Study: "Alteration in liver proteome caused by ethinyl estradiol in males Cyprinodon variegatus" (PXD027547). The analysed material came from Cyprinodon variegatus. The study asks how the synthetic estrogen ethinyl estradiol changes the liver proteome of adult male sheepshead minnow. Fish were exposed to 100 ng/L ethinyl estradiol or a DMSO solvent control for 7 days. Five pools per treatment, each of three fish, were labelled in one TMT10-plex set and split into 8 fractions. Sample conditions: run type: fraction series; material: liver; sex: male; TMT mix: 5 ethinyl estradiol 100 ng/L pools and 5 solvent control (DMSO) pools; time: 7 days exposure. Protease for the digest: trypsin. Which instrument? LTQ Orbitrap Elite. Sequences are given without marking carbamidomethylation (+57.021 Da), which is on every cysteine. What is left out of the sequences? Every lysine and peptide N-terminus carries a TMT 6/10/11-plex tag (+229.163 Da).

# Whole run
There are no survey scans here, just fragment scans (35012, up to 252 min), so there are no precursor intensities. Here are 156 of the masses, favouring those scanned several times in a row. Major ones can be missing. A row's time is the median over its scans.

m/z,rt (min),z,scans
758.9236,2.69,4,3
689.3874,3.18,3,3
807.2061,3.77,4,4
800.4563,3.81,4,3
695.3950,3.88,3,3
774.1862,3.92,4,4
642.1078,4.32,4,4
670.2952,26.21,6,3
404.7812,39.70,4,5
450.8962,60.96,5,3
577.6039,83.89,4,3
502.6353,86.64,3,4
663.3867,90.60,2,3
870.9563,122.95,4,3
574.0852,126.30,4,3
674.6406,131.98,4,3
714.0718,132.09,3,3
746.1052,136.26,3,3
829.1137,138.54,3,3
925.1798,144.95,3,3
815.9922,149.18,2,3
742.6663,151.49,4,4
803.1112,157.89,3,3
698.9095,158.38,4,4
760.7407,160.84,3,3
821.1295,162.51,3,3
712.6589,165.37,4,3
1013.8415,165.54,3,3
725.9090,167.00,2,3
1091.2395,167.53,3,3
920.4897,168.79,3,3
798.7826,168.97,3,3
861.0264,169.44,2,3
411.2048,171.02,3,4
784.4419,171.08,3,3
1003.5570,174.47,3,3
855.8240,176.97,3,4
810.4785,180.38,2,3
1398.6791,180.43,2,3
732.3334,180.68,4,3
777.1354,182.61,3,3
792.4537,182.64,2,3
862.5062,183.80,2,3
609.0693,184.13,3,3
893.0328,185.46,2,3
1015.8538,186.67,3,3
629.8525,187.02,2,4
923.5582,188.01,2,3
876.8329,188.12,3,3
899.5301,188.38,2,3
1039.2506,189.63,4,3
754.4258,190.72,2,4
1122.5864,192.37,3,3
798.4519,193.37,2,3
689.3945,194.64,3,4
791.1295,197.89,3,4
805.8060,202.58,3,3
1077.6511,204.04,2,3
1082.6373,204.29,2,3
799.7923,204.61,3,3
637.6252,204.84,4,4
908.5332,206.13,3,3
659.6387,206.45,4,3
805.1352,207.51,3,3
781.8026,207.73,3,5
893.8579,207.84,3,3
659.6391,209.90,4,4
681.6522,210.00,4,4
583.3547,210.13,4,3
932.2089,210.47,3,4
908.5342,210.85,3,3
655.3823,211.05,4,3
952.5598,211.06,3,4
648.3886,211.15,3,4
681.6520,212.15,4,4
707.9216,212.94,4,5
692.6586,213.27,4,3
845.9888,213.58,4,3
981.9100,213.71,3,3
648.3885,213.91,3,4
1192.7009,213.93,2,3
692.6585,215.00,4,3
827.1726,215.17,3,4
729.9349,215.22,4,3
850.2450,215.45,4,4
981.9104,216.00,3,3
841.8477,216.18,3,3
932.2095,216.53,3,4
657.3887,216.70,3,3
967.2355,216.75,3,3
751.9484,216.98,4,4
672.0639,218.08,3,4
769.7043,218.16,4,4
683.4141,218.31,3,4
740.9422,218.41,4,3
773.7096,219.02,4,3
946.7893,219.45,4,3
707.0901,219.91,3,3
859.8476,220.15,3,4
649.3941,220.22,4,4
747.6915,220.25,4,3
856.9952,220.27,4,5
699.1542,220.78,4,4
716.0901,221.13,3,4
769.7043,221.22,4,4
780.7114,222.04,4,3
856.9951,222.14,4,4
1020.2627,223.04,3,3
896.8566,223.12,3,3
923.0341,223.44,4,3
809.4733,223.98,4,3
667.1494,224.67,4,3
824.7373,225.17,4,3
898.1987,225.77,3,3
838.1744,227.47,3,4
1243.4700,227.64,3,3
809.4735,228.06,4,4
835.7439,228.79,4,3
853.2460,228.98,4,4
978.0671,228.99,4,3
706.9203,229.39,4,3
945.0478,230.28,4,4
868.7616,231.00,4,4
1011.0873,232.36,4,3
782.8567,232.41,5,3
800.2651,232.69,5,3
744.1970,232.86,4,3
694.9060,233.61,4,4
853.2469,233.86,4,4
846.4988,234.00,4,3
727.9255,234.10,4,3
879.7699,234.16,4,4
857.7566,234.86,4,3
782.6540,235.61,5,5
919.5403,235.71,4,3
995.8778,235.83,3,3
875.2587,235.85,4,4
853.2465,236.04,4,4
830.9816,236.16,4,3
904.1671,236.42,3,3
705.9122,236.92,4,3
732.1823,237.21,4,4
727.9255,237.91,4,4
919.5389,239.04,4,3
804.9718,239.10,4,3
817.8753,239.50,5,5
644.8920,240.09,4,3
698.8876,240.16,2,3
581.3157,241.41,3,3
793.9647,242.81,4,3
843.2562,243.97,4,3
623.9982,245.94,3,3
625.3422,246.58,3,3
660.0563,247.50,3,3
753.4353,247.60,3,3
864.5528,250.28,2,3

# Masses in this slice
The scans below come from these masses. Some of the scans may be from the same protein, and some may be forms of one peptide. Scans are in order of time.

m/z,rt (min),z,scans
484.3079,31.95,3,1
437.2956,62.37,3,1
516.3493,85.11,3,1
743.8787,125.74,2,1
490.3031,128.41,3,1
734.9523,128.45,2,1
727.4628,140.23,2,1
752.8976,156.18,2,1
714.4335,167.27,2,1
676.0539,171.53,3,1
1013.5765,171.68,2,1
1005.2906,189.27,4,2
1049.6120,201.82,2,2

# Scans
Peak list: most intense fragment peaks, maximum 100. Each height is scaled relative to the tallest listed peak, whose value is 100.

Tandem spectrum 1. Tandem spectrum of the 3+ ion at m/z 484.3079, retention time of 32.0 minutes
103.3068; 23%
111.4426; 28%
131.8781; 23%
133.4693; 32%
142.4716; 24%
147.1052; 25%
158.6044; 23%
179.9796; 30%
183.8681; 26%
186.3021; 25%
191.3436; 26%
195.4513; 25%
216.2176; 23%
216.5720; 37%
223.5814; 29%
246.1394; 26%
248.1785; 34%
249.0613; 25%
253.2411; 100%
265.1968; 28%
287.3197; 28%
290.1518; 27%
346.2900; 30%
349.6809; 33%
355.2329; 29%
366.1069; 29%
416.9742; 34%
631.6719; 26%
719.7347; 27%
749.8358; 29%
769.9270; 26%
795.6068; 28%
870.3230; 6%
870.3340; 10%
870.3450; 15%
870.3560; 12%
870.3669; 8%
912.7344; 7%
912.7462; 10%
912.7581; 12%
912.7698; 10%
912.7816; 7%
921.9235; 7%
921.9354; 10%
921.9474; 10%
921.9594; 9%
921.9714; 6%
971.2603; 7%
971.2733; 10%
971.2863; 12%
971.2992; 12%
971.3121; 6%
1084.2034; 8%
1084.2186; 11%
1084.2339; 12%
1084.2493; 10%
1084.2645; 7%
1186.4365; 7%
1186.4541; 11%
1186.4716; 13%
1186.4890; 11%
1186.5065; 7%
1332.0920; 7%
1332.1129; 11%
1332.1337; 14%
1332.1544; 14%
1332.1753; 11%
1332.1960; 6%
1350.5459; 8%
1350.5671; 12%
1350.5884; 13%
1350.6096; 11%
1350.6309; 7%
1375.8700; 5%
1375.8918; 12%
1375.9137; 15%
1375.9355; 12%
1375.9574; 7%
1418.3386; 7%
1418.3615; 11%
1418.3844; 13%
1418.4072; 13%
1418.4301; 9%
Best hit: no reliable match

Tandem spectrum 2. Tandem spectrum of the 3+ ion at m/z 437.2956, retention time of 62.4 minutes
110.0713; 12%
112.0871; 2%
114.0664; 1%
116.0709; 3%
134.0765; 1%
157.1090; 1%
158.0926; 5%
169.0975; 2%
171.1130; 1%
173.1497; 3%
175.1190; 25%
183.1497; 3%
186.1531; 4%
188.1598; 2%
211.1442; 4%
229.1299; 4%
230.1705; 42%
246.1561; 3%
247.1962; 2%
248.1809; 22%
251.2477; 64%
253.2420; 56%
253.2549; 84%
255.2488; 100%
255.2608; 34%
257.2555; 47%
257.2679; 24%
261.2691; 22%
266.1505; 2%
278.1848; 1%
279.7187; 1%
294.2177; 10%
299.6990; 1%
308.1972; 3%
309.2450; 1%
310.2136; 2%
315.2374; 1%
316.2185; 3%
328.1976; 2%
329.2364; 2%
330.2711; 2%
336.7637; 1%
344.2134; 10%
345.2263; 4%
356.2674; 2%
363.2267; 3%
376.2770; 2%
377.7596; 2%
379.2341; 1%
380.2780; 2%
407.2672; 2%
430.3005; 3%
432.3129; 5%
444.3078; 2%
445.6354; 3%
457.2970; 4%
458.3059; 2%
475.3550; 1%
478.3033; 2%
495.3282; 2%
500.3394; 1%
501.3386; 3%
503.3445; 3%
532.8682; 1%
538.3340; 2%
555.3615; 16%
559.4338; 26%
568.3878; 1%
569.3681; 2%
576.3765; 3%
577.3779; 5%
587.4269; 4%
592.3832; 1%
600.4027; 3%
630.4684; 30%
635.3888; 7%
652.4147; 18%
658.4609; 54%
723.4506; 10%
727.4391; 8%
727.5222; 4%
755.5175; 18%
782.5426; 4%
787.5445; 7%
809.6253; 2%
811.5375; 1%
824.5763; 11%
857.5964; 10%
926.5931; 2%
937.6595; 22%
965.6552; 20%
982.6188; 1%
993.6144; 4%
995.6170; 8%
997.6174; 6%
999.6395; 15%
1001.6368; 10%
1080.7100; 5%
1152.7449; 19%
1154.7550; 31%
Best hit: KAPPLVAR (very high, 99%)
Interpreted peaks:
112.0871 immonium R-17
157.1090 y1-18
158.0926 y1-17
175.1190 y1
229.1299 y2-17
230.1705 intact tag
246.1561 y2
266.1505 int(APP)
278.1848 y5^2+
294.2177 b1^2+
308.1972 int(PPL)
310.2136 int(PLV)
328.1976 y3-17
345.2263 y3
379.2341 int(APPL)
407.2672 int(PPLV)
458.3059 y4
478.3033 int(PPLVA)
532.8682 b6^2+
538.3340 y5-17
555.3615 y5
559.4338 a1
568.3878 b7^2+
587.4269 b1
630.4684 a2
635.3888 y6-17
652.4147 y6
658.4609 b2
723.4506 y7
727.5222 a3
755.5175 b3
937.6595 a5
965.6552 b5

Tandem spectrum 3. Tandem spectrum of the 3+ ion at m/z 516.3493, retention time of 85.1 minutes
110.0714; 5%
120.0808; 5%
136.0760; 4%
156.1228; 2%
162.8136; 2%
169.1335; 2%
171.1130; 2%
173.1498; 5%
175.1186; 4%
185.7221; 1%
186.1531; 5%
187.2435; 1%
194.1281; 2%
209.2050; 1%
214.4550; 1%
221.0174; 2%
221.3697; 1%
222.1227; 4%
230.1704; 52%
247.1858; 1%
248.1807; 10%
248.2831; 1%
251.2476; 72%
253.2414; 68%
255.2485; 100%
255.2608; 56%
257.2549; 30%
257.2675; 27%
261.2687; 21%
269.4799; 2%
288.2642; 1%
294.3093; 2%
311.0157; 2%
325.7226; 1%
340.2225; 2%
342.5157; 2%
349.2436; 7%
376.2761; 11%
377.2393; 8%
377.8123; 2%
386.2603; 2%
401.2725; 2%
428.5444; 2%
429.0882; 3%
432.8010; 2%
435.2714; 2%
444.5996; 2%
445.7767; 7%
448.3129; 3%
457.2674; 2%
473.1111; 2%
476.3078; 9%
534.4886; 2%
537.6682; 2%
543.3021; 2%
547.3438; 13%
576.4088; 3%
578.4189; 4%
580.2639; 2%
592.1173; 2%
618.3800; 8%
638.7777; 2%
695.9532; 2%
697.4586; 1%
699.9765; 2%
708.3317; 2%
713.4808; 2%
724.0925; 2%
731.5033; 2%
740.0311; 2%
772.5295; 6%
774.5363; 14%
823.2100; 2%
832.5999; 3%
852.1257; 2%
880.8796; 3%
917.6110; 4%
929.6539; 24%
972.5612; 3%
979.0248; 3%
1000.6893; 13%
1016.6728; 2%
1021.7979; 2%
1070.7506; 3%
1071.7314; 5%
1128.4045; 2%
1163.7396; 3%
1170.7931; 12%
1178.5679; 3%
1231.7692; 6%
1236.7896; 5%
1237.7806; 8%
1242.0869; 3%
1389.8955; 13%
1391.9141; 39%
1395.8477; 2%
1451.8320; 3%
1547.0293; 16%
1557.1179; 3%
Best hit: FVAAPVKK (high, 90%)
Interpreted peaks:
120.0808 immonium F
230.1704 intact tag
349.2436 a1
376.2761 y1
377.2393 b1
448.3129 a2
476.3078 b2
547.3438 b3
618.3800 b4
832.5999 y3
929.6539 y4
1000.6893 y5
1071.7314 y6
1170.7931 y7
1547.0293 prec

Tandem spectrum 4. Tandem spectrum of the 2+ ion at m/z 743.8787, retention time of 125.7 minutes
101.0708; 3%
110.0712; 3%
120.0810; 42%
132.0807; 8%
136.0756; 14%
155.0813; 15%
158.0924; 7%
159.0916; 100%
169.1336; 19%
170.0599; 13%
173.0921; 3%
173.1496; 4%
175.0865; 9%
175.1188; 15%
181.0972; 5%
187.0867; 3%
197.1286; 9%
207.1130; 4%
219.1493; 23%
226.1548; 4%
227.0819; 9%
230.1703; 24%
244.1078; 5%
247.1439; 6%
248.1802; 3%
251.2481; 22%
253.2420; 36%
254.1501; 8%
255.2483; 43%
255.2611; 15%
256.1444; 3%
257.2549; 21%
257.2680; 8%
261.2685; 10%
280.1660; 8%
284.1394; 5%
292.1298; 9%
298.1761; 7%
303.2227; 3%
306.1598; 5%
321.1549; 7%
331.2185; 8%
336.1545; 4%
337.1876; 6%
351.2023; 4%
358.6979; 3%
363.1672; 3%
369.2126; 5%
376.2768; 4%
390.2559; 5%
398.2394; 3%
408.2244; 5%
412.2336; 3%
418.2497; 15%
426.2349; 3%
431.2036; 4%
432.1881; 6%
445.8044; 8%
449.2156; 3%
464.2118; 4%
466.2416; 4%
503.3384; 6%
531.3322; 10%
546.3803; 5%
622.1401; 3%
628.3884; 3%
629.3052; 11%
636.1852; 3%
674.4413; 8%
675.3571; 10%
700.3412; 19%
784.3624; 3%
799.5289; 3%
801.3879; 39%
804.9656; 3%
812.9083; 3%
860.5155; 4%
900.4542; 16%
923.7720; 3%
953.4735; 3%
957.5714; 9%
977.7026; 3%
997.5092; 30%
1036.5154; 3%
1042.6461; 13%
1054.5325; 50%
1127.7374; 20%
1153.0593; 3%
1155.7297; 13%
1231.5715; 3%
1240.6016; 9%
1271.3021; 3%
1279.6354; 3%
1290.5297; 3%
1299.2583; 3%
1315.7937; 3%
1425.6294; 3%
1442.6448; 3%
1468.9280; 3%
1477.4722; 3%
Best hit: none found
A peptide near this m/z would explain some peaks: TSLPWQGLK [z=2] - y1 376.2768, b2 418.2497, b3 531.3322, y3 546.3803, b4 628.3884, y4 674.4413, y5 860.5155, y6 957.5714

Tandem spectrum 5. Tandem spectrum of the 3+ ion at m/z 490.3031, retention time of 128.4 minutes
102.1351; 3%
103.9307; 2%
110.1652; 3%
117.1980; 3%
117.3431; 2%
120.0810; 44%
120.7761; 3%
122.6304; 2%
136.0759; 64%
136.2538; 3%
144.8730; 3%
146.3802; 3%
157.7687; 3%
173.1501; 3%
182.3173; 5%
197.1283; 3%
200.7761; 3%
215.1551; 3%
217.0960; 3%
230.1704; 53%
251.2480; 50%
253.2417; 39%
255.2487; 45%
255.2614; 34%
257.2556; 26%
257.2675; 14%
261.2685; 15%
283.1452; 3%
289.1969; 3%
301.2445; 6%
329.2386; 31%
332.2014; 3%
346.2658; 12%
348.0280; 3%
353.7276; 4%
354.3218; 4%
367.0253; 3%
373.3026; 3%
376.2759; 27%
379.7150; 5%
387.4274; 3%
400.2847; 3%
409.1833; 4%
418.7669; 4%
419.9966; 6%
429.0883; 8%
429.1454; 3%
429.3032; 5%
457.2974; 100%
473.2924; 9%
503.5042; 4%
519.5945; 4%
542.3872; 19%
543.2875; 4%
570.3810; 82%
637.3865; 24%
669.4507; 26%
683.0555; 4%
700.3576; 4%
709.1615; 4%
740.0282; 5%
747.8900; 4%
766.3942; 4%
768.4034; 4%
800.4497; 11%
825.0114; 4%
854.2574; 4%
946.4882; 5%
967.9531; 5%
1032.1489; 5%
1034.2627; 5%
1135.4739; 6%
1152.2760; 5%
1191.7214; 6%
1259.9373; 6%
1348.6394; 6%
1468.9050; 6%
Best hit: VQLVYFNK (very high, 99%)
Interpreted peaks:
120.0810 immonium F
136.0759 immonium Y
230.1704 intact tag
301.2445 a1
329.2386 b1
376.2759 y1
429.3032 a2
457.2974 b2
473.2924 y2-17
542.3872 a3
570.3810 b3
637.3865 y3
669.4507 b4
800.4497 y4

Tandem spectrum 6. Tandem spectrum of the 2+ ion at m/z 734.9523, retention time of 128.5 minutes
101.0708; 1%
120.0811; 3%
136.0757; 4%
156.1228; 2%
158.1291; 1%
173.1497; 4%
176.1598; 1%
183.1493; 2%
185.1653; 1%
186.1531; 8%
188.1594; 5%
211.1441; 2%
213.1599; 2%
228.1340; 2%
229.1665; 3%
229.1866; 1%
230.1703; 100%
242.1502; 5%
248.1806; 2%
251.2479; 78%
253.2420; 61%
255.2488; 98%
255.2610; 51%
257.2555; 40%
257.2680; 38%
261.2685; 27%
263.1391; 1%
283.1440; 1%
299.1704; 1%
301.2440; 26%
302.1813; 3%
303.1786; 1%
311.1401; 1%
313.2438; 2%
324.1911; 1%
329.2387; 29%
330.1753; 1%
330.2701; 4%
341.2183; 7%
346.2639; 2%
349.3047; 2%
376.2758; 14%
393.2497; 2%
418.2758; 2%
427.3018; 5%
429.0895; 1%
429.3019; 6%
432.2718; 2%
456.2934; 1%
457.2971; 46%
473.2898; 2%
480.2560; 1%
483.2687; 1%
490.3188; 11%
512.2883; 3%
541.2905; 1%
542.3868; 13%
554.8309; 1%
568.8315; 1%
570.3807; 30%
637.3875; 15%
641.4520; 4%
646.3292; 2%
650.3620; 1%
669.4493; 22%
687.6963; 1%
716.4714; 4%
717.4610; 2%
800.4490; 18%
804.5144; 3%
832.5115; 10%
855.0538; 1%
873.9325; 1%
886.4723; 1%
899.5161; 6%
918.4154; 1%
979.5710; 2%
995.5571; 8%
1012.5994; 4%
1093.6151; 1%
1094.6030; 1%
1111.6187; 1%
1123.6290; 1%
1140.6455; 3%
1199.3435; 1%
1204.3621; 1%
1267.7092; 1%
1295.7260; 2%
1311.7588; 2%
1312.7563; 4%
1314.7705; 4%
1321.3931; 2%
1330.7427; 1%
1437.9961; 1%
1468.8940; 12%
Same neutral mass as scan 5, in a different charge state and at about the same time. Recurring here: scan 5's b1, b2, b3, b4, y1, y3 and y4.
Best hit: VQLVYFNK (very high, 99%)
Interpreted peaks:
101.0708 immonium Q
120.0811 immonium F
136.0757 immonium Y
230.1703 intact tag
301.2440 a1
329.2387 b1
341.2183 int(QLV)
376.2758 y1
429.3019 a2
457.2971 b2
473.2898 y2-17
490.3188 y2
542.3868 a3
570.3807 b3
637.3875 y3
641.4520 a4
669.4493 b4
800.4490 y4
804.5144 a5
832.5115 b5
899.5161 y5
979.5710 b6
1012.5994 y6
1093.6151 b7
1123.6290 y7-17
1468.8940 prec

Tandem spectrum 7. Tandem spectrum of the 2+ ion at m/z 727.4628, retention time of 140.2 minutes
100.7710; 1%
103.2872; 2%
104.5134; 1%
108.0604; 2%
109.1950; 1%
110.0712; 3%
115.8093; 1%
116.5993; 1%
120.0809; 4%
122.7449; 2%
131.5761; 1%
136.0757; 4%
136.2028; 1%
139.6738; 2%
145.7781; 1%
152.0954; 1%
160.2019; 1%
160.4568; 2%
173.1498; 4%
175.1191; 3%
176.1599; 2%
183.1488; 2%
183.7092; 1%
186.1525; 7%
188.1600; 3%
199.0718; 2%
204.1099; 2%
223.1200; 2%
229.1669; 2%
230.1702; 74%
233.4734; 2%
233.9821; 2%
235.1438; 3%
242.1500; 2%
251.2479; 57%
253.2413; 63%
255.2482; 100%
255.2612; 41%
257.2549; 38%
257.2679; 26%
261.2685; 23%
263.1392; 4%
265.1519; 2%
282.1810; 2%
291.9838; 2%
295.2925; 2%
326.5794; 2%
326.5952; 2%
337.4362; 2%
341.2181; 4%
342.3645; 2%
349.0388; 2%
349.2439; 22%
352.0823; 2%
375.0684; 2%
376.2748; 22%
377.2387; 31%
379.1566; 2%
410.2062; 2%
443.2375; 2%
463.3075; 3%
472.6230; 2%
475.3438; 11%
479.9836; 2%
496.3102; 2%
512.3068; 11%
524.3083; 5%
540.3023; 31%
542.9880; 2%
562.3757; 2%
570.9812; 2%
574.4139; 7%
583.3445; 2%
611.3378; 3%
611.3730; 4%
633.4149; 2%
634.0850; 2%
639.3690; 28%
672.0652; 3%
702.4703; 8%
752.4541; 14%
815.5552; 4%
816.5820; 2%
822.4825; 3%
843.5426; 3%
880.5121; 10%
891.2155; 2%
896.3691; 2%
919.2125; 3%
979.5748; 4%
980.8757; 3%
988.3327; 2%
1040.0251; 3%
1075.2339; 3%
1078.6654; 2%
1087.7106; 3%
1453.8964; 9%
Best hit: FYVIQVVK (very high, 99%)
Interpreted peaks:
120.0809 immonium F
136.0757 immonium Y
230.1702 intact tag
341.2181 int(VIQ)
349.2439 a1
376.2748 y1
377.2387 b1
475.3438 y2
512.3068 a2
540.3023 b2
574.4139 y3
611.3730 a3
639.3690 b3
702.4703 y4
752.4541 b4
815.5552 y5
880.5121 b5
979.5748 b6

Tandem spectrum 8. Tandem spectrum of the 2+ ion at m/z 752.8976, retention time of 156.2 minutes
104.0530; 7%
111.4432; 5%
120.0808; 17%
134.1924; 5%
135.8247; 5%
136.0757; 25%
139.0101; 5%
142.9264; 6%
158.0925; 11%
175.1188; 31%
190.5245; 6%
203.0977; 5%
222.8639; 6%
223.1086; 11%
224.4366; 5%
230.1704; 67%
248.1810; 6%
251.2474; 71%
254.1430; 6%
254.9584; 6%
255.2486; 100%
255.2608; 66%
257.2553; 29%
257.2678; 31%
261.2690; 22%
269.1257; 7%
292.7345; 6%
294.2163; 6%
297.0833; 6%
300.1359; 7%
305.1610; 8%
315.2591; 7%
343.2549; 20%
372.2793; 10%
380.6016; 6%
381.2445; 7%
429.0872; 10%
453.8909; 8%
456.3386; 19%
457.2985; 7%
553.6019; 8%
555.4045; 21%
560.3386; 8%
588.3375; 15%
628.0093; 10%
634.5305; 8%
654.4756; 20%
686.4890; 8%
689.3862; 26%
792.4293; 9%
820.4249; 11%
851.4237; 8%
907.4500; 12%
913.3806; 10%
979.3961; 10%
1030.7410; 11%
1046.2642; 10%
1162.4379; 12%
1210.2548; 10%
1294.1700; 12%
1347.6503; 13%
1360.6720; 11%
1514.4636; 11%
Best hit: GLGMTMSYLFR (very high, 98%)
Interpreted peaks:
104.0530 immonium M
120.0808 immonium F
136.0757 immonium Y
158.0925 y1-17
175.1188 y1
230.1704 intact tag
305.1610 y2-17
372.2793 a2
457.2985 b3
560.3386 a4
588.3375 b4
689.3862 b5
792.4293 a6
820.4249 b6
907.4500 b7

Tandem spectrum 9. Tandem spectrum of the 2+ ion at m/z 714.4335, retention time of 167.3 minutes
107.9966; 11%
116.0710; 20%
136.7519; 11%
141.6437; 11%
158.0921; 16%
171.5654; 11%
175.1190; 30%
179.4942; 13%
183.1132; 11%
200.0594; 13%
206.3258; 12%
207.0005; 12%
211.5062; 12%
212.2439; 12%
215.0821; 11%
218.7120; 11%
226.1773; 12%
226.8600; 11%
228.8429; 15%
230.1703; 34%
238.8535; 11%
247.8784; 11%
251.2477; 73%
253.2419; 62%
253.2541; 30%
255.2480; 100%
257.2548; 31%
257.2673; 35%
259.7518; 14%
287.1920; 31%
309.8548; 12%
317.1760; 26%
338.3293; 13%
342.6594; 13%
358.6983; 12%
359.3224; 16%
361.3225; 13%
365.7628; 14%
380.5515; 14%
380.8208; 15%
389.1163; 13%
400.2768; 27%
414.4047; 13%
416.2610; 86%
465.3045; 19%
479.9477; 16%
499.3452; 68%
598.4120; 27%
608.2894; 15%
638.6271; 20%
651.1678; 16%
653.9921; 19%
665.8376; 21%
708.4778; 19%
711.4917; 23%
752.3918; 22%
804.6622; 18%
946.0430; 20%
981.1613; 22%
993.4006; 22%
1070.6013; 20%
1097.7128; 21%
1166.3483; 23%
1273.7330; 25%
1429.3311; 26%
Best hit: GLVVLWDLGAR (high, 90%)
Interpreted peaks:
158.0921 y1-17
175.1190 y1
230.1703 intact tag
287.1920 b1
400.2768 b2
416.2610 y4
499.3452 b3
598.4120 b4
711.4917 b5

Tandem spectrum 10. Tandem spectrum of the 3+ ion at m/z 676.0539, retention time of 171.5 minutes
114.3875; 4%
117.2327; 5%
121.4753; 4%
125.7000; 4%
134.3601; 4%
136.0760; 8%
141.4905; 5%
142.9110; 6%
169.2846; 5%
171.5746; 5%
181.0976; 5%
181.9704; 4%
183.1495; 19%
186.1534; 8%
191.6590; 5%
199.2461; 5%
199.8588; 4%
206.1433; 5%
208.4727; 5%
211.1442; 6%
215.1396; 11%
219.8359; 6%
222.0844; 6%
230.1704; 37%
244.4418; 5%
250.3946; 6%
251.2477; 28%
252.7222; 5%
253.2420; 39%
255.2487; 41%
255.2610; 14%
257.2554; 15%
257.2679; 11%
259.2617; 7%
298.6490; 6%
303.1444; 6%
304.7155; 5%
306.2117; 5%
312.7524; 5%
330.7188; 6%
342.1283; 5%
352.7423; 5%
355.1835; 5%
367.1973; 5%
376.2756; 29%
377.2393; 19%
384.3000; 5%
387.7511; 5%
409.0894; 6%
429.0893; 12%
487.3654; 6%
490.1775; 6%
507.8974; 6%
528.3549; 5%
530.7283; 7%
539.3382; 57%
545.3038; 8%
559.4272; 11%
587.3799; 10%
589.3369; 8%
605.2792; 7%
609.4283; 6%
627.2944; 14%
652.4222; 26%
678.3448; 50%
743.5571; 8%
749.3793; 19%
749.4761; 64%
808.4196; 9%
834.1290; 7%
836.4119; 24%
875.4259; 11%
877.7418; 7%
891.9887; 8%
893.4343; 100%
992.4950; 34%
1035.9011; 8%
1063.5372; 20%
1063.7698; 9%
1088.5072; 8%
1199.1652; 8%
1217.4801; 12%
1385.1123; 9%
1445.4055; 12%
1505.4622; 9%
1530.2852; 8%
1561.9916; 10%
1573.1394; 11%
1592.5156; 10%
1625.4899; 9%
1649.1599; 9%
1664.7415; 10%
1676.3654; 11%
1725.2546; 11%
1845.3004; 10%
Best hit: FWDASGVALTPLYK (very high, 99%)
Interpreted peaks:
136.0760 immonium Y
230.1704 intact tag
376.2756 y1
377.2393 b1
539.3382 y2
545.3038 b2-18
652.4222 y3
678.3448 b3
749.3793 b4
749.4761 y4
808.4196 a5
836.4119 b5
875.4259 b6-18
893.4343 b6
992.4950 b7
1063.5372 b8

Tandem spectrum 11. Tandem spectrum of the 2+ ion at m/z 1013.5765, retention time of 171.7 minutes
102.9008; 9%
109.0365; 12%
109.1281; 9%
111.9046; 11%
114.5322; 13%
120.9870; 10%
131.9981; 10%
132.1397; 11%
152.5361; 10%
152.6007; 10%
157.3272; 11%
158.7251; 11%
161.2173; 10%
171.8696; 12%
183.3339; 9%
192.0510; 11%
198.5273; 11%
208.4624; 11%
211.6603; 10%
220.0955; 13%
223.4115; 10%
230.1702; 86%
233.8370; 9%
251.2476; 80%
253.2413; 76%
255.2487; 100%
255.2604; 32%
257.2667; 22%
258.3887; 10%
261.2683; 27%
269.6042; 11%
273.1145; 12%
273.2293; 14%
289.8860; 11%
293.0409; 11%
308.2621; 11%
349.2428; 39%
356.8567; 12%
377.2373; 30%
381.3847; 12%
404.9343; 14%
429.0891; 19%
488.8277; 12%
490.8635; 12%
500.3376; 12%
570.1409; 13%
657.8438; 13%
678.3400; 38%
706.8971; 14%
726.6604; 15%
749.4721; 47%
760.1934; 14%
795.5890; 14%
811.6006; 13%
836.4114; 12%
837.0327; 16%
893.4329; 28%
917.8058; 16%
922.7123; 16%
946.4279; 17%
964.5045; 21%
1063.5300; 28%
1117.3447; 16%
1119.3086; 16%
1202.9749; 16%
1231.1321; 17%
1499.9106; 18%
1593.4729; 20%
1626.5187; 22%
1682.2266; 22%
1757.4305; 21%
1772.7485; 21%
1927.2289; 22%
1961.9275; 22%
The same neutral mass as scan 10, in a different charge state and at about the same time. The peaks in common include scan 10's b1, b3, b5, b6, b8 and y4.
Best hit: FWDASGVALTPLYK (high, 90%)
Interpreted peaks:
230.1702 intact tag
349.2428 a1
377.2373 b1
678.3400 b3
749.4721 y4
836.4114 b5
893.4329 b6
1063.5300 b8

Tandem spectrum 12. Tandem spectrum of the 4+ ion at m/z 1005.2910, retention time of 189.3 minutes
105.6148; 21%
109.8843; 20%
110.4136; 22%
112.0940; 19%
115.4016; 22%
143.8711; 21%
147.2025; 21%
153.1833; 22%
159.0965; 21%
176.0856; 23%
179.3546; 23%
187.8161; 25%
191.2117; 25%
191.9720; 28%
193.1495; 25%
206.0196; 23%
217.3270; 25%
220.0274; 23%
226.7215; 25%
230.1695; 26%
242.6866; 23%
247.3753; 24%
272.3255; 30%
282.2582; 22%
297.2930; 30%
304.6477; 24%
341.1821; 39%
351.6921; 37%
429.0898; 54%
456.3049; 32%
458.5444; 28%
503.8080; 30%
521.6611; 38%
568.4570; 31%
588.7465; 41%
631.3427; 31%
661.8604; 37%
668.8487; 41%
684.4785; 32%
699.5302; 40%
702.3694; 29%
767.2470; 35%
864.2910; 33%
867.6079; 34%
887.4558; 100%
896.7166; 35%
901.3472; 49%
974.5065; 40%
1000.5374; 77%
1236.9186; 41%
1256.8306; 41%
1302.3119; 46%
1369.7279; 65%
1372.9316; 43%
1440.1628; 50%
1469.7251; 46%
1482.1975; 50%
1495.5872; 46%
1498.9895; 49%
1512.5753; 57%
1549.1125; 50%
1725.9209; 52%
Best hit: AMQAAGQIPATALLPTMTPDGLAVTPTPVPVVGSQMTR (low, 60%)
Interpreted peaks:
230.1695 intact tag
631.3427 b4
702.3694 b5
887.4558 b7
974.5065 y9
1000.5374 b8

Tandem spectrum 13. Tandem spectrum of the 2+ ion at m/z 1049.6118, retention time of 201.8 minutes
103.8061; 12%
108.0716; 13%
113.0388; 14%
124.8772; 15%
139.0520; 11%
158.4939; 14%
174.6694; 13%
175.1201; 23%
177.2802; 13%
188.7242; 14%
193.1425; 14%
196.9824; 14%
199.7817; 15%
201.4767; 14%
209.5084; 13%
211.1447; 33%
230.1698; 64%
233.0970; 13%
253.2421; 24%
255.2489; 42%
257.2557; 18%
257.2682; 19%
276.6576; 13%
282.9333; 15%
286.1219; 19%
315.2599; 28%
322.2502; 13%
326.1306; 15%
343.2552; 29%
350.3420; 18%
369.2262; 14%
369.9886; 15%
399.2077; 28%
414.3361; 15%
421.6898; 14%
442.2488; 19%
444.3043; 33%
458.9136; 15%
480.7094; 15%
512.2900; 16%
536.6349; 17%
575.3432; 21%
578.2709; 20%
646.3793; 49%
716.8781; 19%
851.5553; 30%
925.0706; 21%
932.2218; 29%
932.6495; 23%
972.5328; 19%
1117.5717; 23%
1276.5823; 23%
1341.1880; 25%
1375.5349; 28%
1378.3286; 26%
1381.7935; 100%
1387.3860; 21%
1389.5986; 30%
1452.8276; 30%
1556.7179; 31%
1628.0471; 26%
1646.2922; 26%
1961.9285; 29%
Best hit: ITMAAPGMIILPIIMQR (high, 90%)
Interpreted peaks:
175.1201 y1
230.1698 intact tag
286.1219 int(PGM)
315.2599 a1
343.2552 b1
399.2077 int(PGMI)
444.3043 b2
512.2900 int(PGMII)
575.3432 b3
646.3793 b4
1381.7935 y12
1452.8276 y13

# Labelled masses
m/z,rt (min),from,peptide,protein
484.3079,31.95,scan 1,not assigned,-
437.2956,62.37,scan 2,KAPPLVAR,Sidoreflexin (A0A3Q2EIB6)
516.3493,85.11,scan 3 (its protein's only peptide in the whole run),FVAAPVKK,Phytanoyl-CoA dioxygenase domain-containing protein 1 (A0A3Q2FXS6) (rests on one peptide)
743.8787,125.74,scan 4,not assigned,-
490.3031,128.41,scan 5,VQLVYFNK,Sidoreflexin (A0A3Q2EIB6)
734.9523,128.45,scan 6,VQLVYFNK,Sidoreflexin (A0A3Q2EIB6)
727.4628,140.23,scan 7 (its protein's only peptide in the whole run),FYVIQVVK,Poly [ADP-ribose] polymerase (A0A3Q2DKA8) (rests on one peptide)
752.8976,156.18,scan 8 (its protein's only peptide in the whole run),GLGMTMSYLFR,"NADH dehydrogenase [ubiquinone] iron-sulfur protein 8, mitochondrial (A0A3Q2DET6) (rests on one peptide)"
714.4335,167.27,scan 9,GLVVLWDLGAR,LLGL scribble cell polarity complex component 1 (A0A3Q2G7E5)
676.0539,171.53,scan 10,FWDASGVALTPLYK,LLGL scribble cell polarity complex component 1 (A0A3Q2G7E5)
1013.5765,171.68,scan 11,FWDASGVALTPLYK,LLGL scribble cell polarity complex component 1 (A0A3Q2G7E5)
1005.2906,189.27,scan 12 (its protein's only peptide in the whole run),AMQAAGQIPATALLPTMTPDGLAVTPTPVPVVGSQMTR (uncertain),"Splicing factor U2AF subunit (A0A3Q2G8D4), if the peptide is right (rests on one peptide)"
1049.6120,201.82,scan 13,ITMAAPGMIILPIIMQR,Sidoreflexin (A0A3Q2EIB6)

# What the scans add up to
- Scans 2, 5, 6 and 13: 3 peptides of Sidoreflexin (A0A3Q2EIB6). These scans cover residues 168-175, 231-247 and 311-318 of its 320 residues.
- Scans 9, 10 and 11: 2 peptides of LLGL scribble cell polarity complex component 1 (A0A3Q2G7E5). These scans cover residues 224-234 and 464-477 of its 1064 residues.